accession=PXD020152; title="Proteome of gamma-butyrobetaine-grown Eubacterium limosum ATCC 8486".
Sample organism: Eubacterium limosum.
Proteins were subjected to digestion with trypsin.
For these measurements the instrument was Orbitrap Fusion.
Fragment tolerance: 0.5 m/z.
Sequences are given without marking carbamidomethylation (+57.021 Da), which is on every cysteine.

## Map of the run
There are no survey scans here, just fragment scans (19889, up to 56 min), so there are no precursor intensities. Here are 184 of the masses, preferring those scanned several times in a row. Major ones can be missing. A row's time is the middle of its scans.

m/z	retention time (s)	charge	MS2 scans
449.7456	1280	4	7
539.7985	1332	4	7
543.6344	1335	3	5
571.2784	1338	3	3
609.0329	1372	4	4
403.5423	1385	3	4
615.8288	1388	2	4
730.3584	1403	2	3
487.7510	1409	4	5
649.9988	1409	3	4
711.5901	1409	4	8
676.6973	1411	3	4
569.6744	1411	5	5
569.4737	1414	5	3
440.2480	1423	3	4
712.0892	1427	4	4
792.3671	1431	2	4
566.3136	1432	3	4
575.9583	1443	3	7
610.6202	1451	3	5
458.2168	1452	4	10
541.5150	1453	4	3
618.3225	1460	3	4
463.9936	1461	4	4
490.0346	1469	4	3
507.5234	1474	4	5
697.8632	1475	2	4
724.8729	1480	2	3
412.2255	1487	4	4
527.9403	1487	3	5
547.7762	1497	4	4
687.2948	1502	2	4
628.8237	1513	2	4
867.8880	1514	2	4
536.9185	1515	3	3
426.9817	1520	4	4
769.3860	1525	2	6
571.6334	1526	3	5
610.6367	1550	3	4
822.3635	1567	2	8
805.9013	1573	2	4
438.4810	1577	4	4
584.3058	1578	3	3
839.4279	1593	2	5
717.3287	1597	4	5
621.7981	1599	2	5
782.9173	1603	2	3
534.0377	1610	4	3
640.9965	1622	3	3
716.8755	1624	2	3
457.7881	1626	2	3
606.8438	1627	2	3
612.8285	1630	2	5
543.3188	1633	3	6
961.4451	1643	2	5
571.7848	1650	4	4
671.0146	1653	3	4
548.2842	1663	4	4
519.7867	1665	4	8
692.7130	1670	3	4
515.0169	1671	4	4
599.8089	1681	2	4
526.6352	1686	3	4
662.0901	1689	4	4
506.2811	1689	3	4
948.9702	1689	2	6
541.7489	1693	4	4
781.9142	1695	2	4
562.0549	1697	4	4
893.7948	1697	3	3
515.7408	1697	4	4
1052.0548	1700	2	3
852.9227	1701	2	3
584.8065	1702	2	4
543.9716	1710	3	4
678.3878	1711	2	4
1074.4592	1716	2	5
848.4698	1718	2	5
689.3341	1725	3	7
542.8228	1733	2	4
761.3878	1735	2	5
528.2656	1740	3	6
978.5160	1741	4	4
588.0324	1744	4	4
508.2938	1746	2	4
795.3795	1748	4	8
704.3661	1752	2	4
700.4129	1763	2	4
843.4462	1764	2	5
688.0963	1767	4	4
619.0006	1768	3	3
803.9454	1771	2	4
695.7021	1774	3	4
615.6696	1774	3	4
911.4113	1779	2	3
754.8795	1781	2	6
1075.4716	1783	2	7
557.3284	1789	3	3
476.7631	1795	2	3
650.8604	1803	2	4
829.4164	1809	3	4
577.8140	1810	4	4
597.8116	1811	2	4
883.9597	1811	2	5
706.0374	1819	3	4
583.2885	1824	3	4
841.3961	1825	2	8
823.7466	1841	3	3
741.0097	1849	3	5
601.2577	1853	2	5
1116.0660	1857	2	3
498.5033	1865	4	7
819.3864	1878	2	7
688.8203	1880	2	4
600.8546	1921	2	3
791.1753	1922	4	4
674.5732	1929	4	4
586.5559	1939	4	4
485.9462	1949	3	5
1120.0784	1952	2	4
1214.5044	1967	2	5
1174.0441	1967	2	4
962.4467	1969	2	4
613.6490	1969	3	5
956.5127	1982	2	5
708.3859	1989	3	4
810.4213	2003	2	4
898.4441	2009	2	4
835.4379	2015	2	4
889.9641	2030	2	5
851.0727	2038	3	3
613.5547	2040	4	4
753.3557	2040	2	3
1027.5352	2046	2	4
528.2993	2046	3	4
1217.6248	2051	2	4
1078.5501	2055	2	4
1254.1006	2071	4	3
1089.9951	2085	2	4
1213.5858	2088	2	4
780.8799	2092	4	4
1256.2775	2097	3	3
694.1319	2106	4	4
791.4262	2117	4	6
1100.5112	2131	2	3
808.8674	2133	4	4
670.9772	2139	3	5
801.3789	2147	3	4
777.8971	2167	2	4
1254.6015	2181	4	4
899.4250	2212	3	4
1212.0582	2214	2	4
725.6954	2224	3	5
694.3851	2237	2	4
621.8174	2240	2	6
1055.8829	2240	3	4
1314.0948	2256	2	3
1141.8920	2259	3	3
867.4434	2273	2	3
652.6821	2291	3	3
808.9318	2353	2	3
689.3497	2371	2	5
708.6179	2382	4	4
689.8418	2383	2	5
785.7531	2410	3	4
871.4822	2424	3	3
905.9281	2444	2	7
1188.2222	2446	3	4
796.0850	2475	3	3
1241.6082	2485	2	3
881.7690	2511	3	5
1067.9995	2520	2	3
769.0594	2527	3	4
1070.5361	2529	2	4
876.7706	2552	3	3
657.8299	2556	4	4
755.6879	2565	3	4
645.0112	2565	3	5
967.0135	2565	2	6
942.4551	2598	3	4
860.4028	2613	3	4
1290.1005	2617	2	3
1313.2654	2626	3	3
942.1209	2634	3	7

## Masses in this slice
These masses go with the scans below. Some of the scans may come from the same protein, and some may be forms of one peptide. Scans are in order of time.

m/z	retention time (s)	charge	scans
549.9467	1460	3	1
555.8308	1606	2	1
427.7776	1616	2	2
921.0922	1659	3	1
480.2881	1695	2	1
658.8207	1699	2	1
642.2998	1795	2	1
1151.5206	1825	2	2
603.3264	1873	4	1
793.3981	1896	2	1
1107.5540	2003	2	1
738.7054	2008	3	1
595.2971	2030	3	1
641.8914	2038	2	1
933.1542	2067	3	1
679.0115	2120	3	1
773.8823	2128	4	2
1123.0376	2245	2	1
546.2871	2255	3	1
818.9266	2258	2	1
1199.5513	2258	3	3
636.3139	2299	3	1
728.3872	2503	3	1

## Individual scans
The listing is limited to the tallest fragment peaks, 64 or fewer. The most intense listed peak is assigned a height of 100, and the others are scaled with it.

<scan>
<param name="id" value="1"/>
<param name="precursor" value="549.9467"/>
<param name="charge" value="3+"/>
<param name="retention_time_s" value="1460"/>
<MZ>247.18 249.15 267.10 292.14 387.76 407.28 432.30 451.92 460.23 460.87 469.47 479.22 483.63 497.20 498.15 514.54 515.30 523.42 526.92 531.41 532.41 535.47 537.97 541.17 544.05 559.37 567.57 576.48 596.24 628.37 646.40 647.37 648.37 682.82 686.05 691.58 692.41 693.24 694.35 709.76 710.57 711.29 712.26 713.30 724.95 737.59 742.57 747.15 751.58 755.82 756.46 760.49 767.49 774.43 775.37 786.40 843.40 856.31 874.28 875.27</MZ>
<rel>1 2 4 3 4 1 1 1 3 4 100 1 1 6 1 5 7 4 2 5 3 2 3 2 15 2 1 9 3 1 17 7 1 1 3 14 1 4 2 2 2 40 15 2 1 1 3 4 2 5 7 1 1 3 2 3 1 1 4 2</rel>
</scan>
Candidates, best first:
#1 HETEVDYKDVATLK (99%)
Source protein: Small ribosomal subunit protein bS18 (rpsR, A0A0U3G3L8)
Explained peaks:
469.47,y8²⁺
711.29,b6
646.40,y6
712.26,b6+i
544.05,p-H2O³⁺
691.58,y12²⁺
576.48,y10²⁺
647.37,y6+i
497.20,b4
755.82,y13²⁺
531.41,y5
693.24,b6-H2O
874.28,b7
267.10,b2
387.76,y7²⁺
774.43,y7
596.24,b5
694.35,b6-H2O+i
559.37,b9²⁺
526.92,y9²⁺
875.27,b7+i
775.37,y7+i
498.15,b4+i

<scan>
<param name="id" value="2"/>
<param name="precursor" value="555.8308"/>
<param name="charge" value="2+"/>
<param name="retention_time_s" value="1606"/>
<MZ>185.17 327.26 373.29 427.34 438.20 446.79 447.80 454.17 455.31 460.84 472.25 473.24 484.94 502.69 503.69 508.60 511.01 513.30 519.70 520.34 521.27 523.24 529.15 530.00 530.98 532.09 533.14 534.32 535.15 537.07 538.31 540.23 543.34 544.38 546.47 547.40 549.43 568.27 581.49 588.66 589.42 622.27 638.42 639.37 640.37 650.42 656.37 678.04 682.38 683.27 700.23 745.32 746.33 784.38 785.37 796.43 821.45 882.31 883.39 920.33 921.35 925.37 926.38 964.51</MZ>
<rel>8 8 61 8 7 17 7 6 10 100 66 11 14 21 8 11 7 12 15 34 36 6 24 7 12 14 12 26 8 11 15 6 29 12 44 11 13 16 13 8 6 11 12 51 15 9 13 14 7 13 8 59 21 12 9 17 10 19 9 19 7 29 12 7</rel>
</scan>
Candidates, best first:
#1 AALAQIAPEVK (99%)
Source protein: Chorismate synthase (aroC, A0ABT5UR36)
Explained peaks:
472.25,y4
639.37,b7
546.47,p-H2O²⁺
520.34,y10²⁺
543.34,y5
568.27,b6
640.37,b7+i
484.94,y9²⁺
656.37,y6
638.42,y6-H2O
544.38,y5+i
784.38,y7
473.24,y4+i
622.27,b7-NH3
455.31,b5
427.34,a5
327.26,b4
438.20,b5-NH3
964.51,b10
454.17,y4-H2O

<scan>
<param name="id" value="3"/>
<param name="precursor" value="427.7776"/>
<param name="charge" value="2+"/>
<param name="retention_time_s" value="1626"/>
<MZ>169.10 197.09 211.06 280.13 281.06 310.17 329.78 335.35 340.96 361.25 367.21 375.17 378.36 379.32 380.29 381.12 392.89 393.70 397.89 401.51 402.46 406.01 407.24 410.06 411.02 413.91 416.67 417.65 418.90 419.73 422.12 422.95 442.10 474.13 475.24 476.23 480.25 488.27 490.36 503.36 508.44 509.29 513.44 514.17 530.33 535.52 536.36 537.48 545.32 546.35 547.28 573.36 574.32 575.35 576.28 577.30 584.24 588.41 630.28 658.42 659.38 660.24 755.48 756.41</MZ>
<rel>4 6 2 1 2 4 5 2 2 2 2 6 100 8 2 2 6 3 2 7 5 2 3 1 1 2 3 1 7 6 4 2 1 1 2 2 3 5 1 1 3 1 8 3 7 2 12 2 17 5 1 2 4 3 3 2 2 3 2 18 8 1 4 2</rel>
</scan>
Candidates, best first:
#1 VPLGITVR (99%)
Source protein: NADH dehydrogenase (B2M23_06195, A0AAC9W1Z3)
Explained peaks:
378.36,y7²⁺
658.42,y6
545.32,y5
659.38,y6+i
197.09,b2
375.17,y3
488.27,y4
546.35,y5+i
169.10,a2
755.48,y7
310.17,b3
480.25,b5
756.41,y7+i

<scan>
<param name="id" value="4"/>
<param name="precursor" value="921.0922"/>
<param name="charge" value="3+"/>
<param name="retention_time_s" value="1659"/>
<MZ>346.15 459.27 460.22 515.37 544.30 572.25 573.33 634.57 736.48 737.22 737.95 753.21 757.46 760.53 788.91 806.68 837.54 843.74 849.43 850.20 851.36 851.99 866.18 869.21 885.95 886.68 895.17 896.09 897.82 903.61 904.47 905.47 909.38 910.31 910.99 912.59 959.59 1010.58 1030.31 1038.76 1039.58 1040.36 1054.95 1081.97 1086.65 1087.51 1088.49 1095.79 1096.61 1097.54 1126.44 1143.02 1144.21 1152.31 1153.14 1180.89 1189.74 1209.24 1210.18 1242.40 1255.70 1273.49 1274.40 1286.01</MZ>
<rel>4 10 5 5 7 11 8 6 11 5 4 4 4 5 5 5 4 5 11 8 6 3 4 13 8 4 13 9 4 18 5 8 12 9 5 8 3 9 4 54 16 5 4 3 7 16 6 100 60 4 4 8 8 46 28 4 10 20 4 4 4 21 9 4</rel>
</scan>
Candidates, best first:
#1 SEELINGTESTESNHQENTFEPIR (90%)
Source protein: DUF4355 domain-containing protein (B2M23_00020, A0AAC9W1N4)
Explained peaks:
1095.79,y19²⁺
1038.76,y18²⁺
1152.31,y20²⁺
1273.49,y22²⁺ or b12-NH3
895.17,y15²⁺
849.43,y22³⁺
736.48,y12²⁺
572.25,b5
459.27,b4
885.95,y15-H2O²⁺
346.15,b3
959.59,y16²⁺

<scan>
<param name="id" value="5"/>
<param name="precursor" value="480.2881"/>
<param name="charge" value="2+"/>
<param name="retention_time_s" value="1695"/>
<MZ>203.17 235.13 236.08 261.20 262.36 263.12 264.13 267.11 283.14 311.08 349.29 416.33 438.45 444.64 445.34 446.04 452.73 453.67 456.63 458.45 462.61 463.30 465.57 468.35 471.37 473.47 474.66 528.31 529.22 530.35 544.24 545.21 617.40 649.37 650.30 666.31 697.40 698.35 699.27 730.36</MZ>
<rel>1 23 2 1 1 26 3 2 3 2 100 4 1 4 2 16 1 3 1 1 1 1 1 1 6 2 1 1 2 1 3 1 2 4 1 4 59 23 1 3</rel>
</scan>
Candidates, best first:
#1 YVPAIGALR (90%)
Source protein: NADH dehydrogenase (B2M23_06195, A0AAC9W1Z3)
Explained peaks:
349.29,y7²⁺
697.40,y7
263.12,b2
698.35,y7+i
235.13,a2
471.37,p-H2O²⁺
416.33,y4
544.24,b5
545.21,b5+i

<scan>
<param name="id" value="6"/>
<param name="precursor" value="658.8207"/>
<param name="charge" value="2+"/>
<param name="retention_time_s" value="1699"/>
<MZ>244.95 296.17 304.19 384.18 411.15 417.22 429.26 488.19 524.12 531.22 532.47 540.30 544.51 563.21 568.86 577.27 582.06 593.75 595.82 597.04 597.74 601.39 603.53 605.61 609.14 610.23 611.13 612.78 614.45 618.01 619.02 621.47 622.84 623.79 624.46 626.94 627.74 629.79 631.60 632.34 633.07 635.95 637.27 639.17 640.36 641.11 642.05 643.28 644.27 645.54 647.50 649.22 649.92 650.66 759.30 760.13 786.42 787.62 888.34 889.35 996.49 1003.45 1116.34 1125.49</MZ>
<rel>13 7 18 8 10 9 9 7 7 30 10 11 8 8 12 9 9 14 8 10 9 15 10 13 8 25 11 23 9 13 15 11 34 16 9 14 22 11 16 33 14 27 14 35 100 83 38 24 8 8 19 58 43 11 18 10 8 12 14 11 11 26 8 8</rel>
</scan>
Candidates, best first:
#1 EALDEVENLER (99%)
Source protein: Uncharacterized protein (B2M23_05305, A0AAC9W2K6)
Explained peaks:
649.92,p-H2O²⁺
639.17,b6-H2O
531.22,y4
1003.45,y8
304.19,y2
759.30,y6
888.34,y7
540.30,b5-H2O
996.49,b9-NH3
760.13,y6+i
411.15,b4-H2O
429.26,b4
417.22,y3
786.42,b7
1116.34,y9
1125.49,b10-NH3
296.17,b3-H2O

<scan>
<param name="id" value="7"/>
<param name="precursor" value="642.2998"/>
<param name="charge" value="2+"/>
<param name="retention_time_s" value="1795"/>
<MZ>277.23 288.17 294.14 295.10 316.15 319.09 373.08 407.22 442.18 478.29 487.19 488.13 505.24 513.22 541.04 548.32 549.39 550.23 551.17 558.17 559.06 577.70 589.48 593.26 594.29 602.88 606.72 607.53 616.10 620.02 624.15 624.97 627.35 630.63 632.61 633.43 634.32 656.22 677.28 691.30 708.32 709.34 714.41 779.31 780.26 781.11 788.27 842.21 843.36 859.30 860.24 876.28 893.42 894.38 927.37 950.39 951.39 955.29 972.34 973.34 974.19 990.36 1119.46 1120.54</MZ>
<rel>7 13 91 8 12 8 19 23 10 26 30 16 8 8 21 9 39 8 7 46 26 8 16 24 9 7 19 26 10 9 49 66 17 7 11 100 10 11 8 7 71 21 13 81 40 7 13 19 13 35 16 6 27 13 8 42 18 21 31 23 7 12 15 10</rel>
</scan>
Candidates, best first:
#1 EGFGNADDAIFK (99%)
Source protein: Prephenate dehydrogenase (B2M23_03870, A0AAC9QRV0)
Explained peaks:
633.43,p-H2O²⁺
294.14,y2
779.31,y7
708.32,y6
558.17,b6-H2O
950.39,y9
780.26,y7+i
549.39,y10²⁺
859.30,b9-H2O
972.34,b10-H2O
487.19,b5-H2O
893.42,y8
478.29,y4
593.26,y5
407.22,y3
709.34,y6+i
373.08,b4-H2O
951.39,y9+i
1119.46,b11-H2O
894.38,y8+i
788.27,b8-H2O
316.15,b3-H2O
990.36,b10
1120.54,b11-H2O+i
594.29,y5+i
505.24,b5
577.70,y11²⁺
277.23,y2-NH3
876.28,y8-NH3

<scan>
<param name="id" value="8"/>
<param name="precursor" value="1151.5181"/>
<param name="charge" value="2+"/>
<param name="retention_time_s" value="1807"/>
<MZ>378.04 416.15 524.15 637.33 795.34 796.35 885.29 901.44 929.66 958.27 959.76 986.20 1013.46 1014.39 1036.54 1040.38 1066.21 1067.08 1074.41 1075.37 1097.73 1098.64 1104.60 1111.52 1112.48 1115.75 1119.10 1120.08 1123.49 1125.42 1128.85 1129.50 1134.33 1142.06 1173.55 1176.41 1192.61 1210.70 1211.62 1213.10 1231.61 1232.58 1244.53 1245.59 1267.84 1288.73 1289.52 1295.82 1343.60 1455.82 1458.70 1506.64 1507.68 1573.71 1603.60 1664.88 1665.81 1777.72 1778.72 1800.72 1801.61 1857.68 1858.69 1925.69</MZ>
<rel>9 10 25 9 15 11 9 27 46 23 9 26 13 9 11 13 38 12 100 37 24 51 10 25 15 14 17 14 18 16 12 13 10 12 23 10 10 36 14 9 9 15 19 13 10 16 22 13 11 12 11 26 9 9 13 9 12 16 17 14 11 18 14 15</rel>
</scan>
Candidates, best first: unidentified

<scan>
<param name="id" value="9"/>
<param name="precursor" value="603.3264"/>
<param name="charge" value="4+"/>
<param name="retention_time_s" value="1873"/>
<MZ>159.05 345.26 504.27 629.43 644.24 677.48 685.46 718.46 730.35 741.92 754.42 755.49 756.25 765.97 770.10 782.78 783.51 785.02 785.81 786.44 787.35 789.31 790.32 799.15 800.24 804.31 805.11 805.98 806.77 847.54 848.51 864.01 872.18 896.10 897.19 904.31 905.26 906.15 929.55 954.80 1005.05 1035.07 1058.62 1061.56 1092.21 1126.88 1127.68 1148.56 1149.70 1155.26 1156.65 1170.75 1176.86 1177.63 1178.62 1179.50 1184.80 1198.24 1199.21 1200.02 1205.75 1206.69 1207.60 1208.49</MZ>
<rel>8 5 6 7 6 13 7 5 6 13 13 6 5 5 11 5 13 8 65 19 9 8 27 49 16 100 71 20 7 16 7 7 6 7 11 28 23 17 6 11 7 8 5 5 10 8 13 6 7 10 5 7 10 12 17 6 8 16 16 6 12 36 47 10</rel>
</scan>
Candidates, best first: unassigned

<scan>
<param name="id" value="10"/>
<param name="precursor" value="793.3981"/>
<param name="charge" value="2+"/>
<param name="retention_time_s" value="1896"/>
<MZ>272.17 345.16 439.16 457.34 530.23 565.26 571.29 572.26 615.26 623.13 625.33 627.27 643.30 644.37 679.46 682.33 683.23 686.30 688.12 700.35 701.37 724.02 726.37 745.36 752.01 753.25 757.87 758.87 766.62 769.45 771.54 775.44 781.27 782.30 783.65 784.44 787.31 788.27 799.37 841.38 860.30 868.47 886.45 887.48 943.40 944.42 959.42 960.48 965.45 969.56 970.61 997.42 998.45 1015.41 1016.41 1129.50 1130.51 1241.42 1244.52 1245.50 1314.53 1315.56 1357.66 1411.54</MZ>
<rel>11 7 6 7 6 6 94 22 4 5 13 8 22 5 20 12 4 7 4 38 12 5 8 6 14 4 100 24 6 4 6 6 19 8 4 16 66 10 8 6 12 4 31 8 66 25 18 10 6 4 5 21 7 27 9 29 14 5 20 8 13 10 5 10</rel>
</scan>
Candidates, best first:
#1 EVIDWGVSEPEGIR (99%)
Source protein: Prephenate dehydrogenase (B2M23_03870, A0AAC9QRV0)
Explained peaks:
571.29,y5
787.31,y7
943.40,y9
700.35,y6 or b6
886.45,y8
1129.50,y10
1015.41,b9
944.42,y9+i
643.30,b5
572.26,y5+i
997.42,b9-H2O
1244.52,y11
679.46,y12²⁺
781.27,b7-H2O
784.44,p-H2O²⁺
1130.51,y10+i
625.33,b5-H2O
682.33,b6-H2O or y6-H2O
788.27,y7+i
1411.54,b13
1016.41,b9+i
1245.50,y11+i
799.37,b7
887.48,y8+i
782.30,b7-H2O+i
345.16,y3
439.16,b4-H2O
565.26,y10²⁺
644.37,b5+i
1357.66,y12
1241.42,b11
615.26,a5
769.45,y7-H2O

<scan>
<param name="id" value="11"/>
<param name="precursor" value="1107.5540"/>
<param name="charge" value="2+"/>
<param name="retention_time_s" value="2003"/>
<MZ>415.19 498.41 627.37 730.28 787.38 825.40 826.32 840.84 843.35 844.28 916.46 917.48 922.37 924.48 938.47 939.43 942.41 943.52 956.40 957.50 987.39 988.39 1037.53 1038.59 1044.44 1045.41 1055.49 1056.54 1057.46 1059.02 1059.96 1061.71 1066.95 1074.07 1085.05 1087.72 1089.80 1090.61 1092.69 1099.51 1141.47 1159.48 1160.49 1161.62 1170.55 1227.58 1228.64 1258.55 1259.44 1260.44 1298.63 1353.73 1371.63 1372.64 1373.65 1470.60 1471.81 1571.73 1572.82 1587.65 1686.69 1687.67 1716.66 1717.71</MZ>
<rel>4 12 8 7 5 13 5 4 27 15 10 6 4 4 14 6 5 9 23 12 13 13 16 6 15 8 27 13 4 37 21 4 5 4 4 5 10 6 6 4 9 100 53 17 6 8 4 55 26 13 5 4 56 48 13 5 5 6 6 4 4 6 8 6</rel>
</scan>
Candidates, best first:
#1 IDAEVDTVIVN(deam)GAECEPLLR (99%)
Source protein: NADH dehydrogenase (B2M23_06195, A0AAC9W1Z3)
Explained peaks:
1159.48,y10
1371.63,y12
1258.55,y11
1160.49,y10+i
1372.64,y12+i
1055.49,b10
843.35,b8
1259.44,y11+i
956.40,b9
1037.53,b10-H2O
844.28,b8+i
1044.44,y9
938.47,b9-H2O
987.39,y8
1056.54,b10+i
825.40,b8-H2O
957.50,b9+i
498.41,y4
916.46,y7
1141.47,y10-H2O
1227.58,b12
1716.66,b16
1045.41,y9+i
627.37,y5
1170.55,b11
1571.73,y14
917.48,y7+i
1038.59,b10-H2O+i
1572.82,y14+i
1717.71,b16+i
1470.60,y13
1298.63,b13
787.38,y6
1228.64,b12+i
1587.65,b15
1353.73,y12-H2O
1686.69,y15

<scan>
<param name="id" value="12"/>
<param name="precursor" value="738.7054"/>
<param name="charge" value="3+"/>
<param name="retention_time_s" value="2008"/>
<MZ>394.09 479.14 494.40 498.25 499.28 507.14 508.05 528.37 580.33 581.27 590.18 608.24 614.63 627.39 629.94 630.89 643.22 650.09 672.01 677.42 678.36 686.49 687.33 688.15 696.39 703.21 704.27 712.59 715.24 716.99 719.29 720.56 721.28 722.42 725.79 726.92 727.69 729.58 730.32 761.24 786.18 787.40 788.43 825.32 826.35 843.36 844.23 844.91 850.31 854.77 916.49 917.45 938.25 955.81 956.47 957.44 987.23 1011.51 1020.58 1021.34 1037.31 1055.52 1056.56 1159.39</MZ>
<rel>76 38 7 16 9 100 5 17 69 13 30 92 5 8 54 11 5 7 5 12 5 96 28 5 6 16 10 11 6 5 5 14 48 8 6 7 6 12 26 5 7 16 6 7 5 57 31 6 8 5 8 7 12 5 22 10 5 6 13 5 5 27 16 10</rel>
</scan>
Same neutral mass as scan 11, in a different charge state and at about the same time. The peaks in common include that scan's b8, b9, b10, y4, y5, y6, y7 and y10.
Candidates, best first:
#1 IDAEVDTVIVN(deam)GAECEPLLR (95%)
Source protein: NADH dehydrogenase (B2M23_06195, A0AAC9W1Z3)
Explained peaks:
686.49,y12²⁺
394.09,y6²⁺
580.33,y10²⁺
843.36,b8
629.94,y11²⁺
844.23,b8+i
1055.52,b10
956.47,b9
528.37,b10²⁺ or b5
498.25,y4
1056.56,b10+i
787.40,y6
1020.58,b19²⁺
677.42,y12-H2O²⁺
957.44,b9+i
1159.39,y10
916.49,y7
627.39,y5
825.32,b8-H2O
494.40,y8²⁺
788.43,y6+i
1011.51,b19-H2O²⁺
643.22,b6

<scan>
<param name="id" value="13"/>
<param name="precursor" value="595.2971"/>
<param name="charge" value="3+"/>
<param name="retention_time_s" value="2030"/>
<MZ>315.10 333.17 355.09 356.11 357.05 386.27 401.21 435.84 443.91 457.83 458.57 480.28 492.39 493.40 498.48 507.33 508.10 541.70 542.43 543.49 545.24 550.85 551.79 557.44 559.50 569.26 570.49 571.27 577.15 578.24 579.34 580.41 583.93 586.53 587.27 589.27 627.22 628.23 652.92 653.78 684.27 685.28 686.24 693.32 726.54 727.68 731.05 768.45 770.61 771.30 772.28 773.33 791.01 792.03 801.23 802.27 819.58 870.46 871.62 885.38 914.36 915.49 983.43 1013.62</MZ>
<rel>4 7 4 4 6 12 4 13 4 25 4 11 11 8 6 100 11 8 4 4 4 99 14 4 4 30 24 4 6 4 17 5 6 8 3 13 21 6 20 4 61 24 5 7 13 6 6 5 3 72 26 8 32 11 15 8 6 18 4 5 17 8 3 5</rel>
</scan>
Candidates, best first:
#1 KEADEVEIVSGFFEGK (99%)
Source protein: Chorismate synthase (aroC, A0ABT5UR36)
Explained peaks:
507.33,b9²⁺
550.85,b10²⁺
771.30,y7
684.27,y6
791.01,b14²⁺
772.28,y7+i
457.83,b8²⁺
685.28,y6+i
627.22,y5
652.92,b12²⁺
870.46,y8
914.36,b8
579.34,b11²⁺
801.23,b7
726.54,b13²⁺
589.27,p-H2O³⁺
435.84,y8²⁺
386.27,y7²⁺
492.39,y9²⁺
480.28,y4
541.70,b10-H2O²⁺
915.49,b8+i
802.27,b7+i
333.17,y3
628.23,y5+i
871.62,y8+i
545.24,a5
315.10,y3-H2O
983.43,y9

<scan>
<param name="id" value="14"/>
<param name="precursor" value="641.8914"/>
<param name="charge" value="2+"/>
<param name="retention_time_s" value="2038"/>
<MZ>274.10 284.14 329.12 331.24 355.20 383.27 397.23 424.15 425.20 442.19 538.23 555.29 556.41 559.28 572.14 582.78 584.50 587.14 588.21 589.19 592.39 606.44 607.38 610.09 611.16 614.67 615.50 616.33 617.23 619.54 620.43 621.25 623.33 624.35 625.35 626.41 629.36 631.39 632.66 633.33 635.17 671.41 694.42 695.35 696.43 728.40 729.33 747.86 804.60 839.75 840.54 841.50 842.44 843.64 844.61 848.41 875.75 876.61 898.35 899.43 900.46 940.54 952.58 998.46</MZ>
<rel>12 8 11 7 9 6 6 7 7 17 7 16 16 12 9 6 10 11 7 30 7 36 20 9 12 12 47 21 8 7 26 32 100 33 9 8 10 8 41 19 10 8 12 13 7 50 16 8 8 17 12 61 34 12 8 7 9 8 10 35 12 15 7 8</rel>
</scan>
Candidates, best first:
#1 IN(deam)NVLGQVLLAK (85%)
#2 INN(deam)VLGQVLLAK (10%)
Source protein: Tryptophan synthase beta chain (trpB, A0ABT5UJV6)
Explained peaks (top candidate):
841.50,y8
728.40,y7
632.66,p-H2O²⁺
842.44,y8+i
442.19,b4
729.33,y7+i
555.29,b5
940.54,y9
671.41,y6
425.20,b4-NH3
538.23,b5-NH3
424.15,b4-H2O
331.24,y3
952.58,b9

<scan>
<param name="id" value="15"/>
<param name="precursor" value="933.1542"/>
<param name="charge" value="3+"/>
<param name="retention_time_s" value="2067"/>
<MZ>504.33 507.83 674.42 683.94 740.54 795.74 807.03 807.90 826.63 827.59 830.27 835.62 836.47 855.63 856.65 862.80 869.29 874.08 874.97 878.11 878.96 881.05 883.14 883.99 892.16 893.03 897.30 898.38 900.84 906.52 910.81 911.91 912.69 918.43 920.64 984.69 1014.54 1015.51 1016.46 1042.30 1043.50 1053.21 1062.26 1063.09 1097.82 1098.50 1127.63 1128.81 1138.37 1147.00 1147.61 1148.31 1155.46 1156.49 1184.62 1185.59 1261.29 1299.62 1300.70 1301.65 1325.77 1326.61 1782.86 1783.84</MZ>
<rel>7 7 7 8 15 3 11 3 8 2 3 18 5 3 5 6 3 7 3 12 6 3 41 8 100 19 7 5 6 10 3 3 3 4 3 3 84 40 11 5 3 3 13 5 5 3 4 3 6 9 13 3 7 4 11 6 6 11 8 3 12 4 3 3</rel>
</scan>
Candidates, best first:
#1 VSVFGESHGAAIGATIDGLPSGVAVDLEK as its M+1 isotope (90%)
Source protein: Chorismate synthase (aroC, A0ABT5UR36)
Explained peaks:
892.16,b19²⁺
1014.54,y10
883.14,b19-H2O²⁺
1015.51,y10+i
835.62,b18²⁺
740.54,b16-H2O²⁺
1062.26,b23²⁺
878.11,y18²⁺
1325.77,b28²⁺
1184.62,y12
807.03,b17²⁺
1299.62,y13
1147.00,b25²⁺
683.94,b15-H2O²⁺
1300.70,y13+i
674.42,y6
507.83,y10²⁺
1155.46,b12
504.33,y4
1185.59,y12+i
1261.29,b27²⁺
1097.82,b24²⁺
1042.30,b11
1156.49,b12+i
1127.63,y11
830.27,y8
1783.84,b19+i
1043.50,b11+i
1782.86,b19
1128.81,y11+i

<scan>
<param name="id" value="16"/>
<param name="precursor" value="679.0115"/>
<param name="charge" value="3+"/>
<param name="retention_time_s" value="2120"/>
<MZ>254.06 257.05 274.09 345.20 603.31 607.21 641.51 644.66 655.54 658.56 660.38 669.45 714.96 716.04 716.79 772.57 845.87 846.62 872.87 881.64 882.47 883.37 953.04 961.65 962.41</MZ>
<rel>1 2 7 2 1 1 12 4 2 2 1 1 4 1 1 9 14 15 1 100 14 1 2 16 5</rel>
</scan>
Candidates, best first:
#1 ICAFDINEEVLEDALRK (90%)
Source protein: Prephenate dehydrogenase (B2M23_03870, A0AAC9QRV0)
Explained peaks:
881.64,y15²⁺
961.65,y16²⁺
845.87,y14²⁺
641.51,y16³⁺
772.57,y13²⁺
274.09,b2
714.96,y12²⁺
658.56,y11²⁺
345.20,b3

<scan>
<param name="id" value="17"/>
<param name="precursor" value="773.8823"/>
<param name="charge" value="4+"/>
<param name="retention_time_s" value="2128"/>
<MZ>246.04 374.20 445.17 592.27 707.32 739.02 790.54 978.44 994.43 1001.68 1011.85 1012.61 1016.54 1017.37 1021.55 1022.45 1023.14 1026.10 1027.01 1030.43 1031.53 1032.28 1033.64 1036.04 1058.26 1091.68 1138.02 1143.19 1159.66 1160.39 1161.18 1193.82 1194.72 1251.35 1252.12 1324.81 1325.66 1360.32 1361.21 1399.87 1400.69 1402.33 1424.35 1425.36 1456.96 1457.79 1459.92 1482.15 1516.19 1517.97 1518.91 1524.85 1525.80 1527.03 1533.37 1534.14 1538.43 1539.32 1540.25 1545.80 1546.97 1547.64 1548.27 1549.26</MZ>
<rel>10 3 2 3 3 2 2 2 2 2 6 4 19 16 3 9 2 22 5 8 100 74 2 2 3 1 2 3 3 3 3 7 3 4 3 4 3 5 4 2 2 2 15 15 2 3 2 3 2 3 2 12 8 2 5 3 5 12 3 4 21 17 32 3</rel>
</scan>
Candidates, best first: not identified

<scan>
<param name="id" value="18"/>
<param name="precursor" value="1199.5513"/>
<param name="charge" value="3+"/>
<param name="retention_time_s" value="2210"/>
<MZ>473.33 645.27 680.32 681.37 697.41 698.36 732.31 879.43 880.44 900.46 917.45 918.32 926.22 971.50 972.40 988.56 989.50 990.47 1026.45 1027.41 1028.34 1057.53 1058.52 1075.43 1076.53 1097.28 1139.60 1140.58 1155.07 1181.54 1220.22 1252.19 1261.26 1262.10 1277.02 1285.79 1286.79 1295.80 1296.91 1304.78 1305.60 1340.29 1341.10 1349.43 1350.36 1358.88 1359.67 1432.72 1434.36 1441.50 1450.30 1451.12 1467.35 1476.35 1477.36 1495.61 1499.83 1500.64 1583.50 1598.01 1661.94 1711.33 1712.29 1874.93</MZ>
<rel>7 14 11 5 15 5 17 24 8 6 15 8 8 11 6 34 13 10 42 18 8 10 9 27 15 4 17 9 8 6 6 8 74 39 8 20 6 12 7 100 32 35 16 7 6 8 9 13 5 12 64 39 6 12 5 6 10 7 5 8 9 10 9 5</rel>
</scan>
Candidates, best first: no peptide assigned

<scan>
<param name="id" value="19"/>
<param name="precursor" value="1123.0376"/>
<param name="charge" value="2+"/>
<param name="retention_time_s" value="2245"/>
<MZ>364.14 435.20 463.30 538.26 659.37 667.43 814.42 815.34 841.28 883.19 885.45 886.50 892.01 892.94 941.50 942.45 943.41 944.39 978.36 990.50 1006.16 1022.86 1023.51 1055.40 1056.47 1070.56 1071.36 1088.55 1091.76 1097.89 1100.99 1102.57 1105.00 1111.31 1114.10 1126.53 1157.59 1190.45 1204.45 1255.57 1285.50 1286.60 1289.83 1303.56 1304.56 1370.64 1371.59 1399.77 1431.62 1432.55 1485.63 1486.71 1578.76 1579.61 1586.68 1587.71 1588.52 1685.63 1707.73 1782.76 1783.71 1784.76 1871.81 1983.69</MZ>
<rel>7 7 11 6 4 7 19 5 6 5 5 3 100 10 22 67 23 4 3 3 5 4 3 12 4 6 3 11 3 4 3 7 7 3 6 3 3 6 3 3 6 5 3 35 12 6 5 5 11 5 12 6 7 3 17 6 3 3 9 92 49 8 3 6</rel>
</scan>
Candidates, best first:
#1 AEYVPVTDDEAIGAFEYLSR (99%)
Source protein: Tryptophan synthase beta chain (trpB, A0ABT5UJV6)
Explained peaks:
892.01,y16²⁺
1782.76,y16
942.45,y8
1783.71,y16+i
1303.56,b12
943.41,y8+i
941.50,y17²⁺
814.42,y6
1586.68,y14
1304.56,b12+i
1055.40,y9
1485.63,y13
1431.62,b14
463.30,b4
1707.73,b16
364.14,b3
435.20,a4
667.43,y5
1578.76,b15
1587.71,y14+i
1370.64,y12
1190.45,b11
1486.71,y13+i
538.26,y4
1114.10,p-H2O²⁺
1285.50,b12-H2O
1432.55,b14+i
885.45,y7
815.34,y6+i
1371.59,y12+i
1286.60,b12-H2O+i
659.37,b6
1022.86,y18²⁺
1056.47,y9+i
990.50,b9
1255.57,y11
1126.53,y10
1685.63,y15
886.50,y7+i
1579.61,b15+i

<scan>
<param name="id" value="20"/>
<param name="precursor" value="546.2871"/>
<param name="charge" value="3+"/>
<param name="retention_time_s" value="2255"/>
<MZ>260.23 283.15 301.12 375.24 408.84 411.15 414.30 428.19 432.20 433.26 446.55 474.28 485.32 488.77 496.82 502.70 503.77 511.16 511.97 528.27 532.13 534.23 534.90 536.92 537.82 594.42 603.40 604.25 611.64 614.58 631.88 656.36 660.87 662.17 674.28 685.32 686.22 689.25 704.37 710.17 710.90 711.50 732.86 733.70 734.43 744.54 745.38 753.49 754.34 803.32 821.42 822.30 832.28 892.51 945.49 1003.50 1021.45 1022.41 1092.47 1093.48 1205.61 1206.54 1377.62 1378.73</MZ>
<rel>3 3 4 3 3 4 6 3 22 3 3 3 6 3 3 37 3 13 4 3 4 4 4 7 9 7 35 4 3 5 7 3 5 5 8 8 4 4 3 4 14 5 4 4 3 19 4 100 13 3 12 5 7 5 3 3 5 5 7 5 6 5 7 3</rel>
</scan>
Candidates, best first:
#1 TATTADLFAEALGDKL (99%)
Source protein: DUF4355 domain-containing protein (B2M23_00020, A0AAC9W1N4)
Explained peaks:
753.49,b15²⁺
603.40,b12²⁺
432.20,y4
744.54,b15-H2O²⁺
511.16,b10²⁺
821.42,b8
537.82,b11-H2O²⁺
674.28,b7
1377.62,b14
1092.47,b11
414.30,y4-H2O
1205.61,b12
1093.48,b11+i
1206.54,b12+i
1021.45,b10
822.30,b8+i
892.51,b9
732.86,y14²⁺
689.25,b14²⁺
411.15,b8²⁺
260.23,y2
528.27,y5-NH3
433.26,y4+i
1378.73,b14+i
656.36,b7-H2O
428.19,b5-H2O
945.49,y9-H2O
803.32,b8-H2O
408.84,y8²⁺

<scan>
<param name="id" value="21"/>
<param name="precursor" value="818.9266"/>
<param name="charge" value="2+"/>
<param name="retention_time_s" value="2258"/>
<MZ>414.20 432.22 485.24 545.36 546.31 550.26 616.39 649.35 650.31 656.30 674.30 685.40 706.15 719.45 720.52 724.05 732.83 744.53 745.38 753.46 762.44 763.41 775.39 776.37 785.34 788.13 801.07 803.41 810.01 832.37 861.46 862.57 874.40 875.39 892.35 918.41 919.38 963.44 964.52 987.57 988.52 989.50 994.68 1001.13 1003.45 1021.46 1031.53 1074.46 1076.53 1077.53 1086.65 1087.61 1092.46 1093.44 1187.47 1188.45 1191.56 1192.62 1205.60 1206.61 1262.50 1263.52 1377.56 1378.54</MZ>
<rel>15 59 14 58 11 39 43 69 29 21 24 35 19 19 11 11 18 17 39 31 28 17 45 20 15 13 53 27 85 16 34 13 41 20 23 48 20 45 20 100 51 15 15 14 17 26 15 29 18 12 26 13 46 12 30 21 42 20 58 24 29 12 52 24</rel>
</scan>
Same neutral mass as scan 20, at another charge and at about the same time. Recurring here: scan 20's b9, b10, b11, b12, b14, b15²⁺, y4 and y14²⁺.
Candidates, best first:
#1 TATTADLFAEALGDKL (99%)
Source protein: DUF4355 domain-containing protein (B2M23_00020, A0AAC9W1N4)
Explained peaks:
810.01,p-H2O²⁺
432.22,y4
1205.60,b12
545.36,y5
1377.56,b14
1092.46,b11
963.44,y9
616.39,y6
1191.56,y11
874.40,b9-H2O
745.38,y7
753.46,b15²⁺
1187.47,b12-H2O
1074.46,b11-H2O
1262.50,b13 or y12
803.41,b8-H2O
1021.46,b10
1206.61,b12+i
674.30,b7
1378.54,b14+i
892.35,b9
656.30,b7-H2O
1188.45,b12-H2O+i
1192.62,y11+i
875.39,b9-H2O+i
964.52,y9+i
732.83,y14²⁺
1076.53,y10
1003.45,b10-H2O
414.20,y4-H2O
1093.44,b11+i
1077.53,y10+i
546.31,y5+i

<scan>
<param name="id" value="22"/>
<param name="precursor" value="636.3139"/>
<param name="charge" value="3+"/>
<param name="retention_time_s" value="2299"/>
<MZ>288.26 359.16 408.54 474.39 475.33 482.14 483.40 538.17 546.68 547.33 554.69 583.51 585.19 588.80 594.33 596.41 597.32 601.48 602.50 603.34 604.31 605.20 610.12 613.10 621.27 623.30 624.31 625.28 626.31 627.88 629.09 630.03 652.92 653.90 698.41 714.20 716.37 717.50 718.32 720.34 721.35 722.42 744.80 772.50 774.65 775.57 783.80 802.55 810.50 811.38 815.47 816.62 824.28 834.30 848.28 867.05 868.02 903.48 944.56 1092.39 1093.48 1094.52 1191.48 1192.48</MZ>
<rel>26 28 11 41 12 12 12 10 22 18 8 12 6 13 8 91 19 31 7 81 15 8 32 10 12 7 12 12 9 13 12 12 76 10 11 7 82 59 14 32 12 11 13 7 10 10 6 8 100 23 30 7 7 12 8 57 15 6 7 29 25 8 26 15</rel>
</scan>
Candidates, best first:
#1 ICAFDINEEVLEDALR (99%)
Source protein: Prephenate dehydrogenase (B2M23_03870, A0AAC9QRV0)
Explained peaks:
810.50,b14²⁺
596.41,b10²⁺
716.37,y6
603.34,y5
652.92,b11²⁺
867.05,b15²⁺
474.39,y4
720.34,b6
815.47,y7
1092.39,b9
359.16,y3
288.26,y2
1191.48,b10
1093.48,b9+i
546.68,b9²⁺
1192.48,b10+i
604.31,y5+i
834.30,b7
482.14,b8²⁺
475.33,y4+i
721.35,b6+i
698.41,y6-H2O
594.33,y10²⁺
816.62,y7+i
944.56,y8

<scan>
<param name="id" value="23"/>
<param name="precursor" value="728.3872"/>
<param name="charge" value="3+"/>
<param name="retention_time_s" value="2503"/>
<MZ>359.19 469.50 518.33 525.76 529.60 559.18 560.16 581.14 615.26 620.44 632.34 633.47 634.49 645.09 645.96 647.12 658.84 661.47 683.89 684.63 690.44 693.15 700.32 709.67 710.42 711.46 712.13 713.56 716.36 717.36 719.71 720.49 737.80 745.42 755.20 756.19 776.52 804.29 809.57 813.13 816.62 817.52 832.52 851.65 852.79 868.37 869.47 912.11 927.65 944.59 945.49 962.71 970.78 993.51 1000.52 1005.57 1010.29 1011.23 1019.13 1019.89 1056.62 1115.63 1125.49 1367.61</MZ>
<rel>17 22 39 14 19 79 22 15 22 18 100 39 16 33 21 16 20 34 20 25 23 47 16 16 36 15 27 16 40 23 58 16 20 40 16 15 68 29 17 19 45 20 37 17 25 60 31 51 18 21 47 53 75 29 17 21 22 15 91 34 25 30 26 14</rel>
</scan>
Candidates, best first:
#1 NESDLPVISIGLEALNEEIK (99%)
Source protein: Uncharacterized protein (PTZ04_03450, A0ABT5UK72)
Explained peaks:
632.34,y5
1019.13,b19²⁺
559.18,b5
970.78,y18²⁺
776.52,b15²⁺
868.37,b8
719.71,b14²⁺
962.71,b18²⁺
945.49,y8
816.62,y7
745.42,y6
633.47,y5+i
518.33,y4
1115.63,y10
1125.49,b11
684.63,b13²⁺
560.16,b5+i
615.26,y11²⁺ or y5-NH3
658.84,y12²⁺
817.52,y7+i
813.13,y15²⁺
525.76,b10-H2O²⁺
1367.61,b13

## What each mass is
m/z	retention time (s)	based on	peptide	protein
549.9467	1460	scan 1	HETEVDYKDVATLK	rpsR
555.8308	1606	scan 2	AALAQIAPEVK	aroC
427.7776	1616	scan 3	VPLGITVR	NADH dehydrogenase (A0AAC9W1Z3)
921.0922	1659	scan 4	SEELINGTESTESNHQENTFEPIR	DUF4355 domain-containing protein (A0AAC9W1N4)
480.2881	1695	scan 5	YVPAIGALR	NADH dehydrogenase (A0AAC9W1Z3)
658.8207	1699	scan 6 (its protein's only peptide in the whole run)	EALDEVENLER	Uncharacterized protein (A0AAC9W2K6) (rests on one peptide)
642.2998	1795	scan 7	EGFGNADDAIFK	Prephenate dehydrogenase (A0AAC9QRV0)
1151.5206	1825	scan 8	not assigned	-
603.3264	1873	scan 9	not assigned	-
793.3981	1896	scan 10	EVIDWGVSEPEGIR	Prephenate dehydrogenase (A0AAC9QRV0)
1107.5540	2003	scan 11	IDAEVDTVIVN(deam)GAECEPLLR	NADH dehydrogenase (A0AAC9W1Z3)
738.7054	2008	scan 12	IDAEVDTVIVN(deam)GAECEPLLR	NADH dehydrogenase (A0AAC9W1Z3)
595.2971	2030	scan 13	KEADEVEIVSGFFEGK	aroC
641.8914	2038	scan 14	IN(deam)NVLGQVLLAK (site uncertain)	trpB
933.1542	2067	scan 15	VSVFGESHGAAIGATIDGLPSGVAVDLEK as its M+1 isotope	aroC
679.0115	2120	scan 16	ICAFDINEEVLEDALRK	Prephenate dehydrogenase (A0AAC9QRV0)
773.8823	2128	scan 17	not assigned	-
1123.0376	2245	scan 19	AEYVPVTDDEAIGAFEYLSR	trpB
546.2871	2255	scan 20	TATTADLFAEALGDKL	DUF4355 domain-containing protein (A0AAC9W1N4)
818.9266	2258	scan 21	TATTADLFAEALGDKL	DUF4355 domain-containing protein (A0AAC9W1N4)
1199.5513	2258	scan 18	not assigned	-
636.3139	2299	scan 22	ICAFDINEEVLEDALR	Prephenate dehydrogenase (A0AAC9QRV0)
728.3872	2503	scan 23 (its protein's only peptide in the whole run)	NESDLPVISIGLEALNEEIK	Uncharacterized protein (A0ABT5UK72) (rests on one peptide)

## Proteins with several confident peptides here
- Scans 2, 13 and 15: 3 peptides of Chorismate synthase (aroC, A0ABT5UR36). These scans cover residues 11-39, 59-74 and 143-153 of its 357 residues.
- Scans 3, 5, 11 and 12: 3 peptides of NADH dehydrogenase (B2M23_06195, A0AAC9W1Z3). These scans cover residues 28-47, 84-92 and 178-185 of its 441 residues.
- Scans 4, 20 and 21: 2 peptides of DUF4355 domain-containing protein (B2M23_00020, A0AAC9W1N4). These scans cover residues 2-25 and 149-164 of its 164 residues.
- Scans 7, 10, 16 and 22: 4 peptides of Prephenate dehydrogenase (B2M23_03870, A0AAC9QRV0). These scans cover residues 33-63 and 134-145 of its 300 residues.
- Scans 14 and 19: 2 peptides of Tryptophan synthase beta chain (trpB, A0ABT5UJV6). These scans cover residues 86-97 and 320-339 of its 394 residues.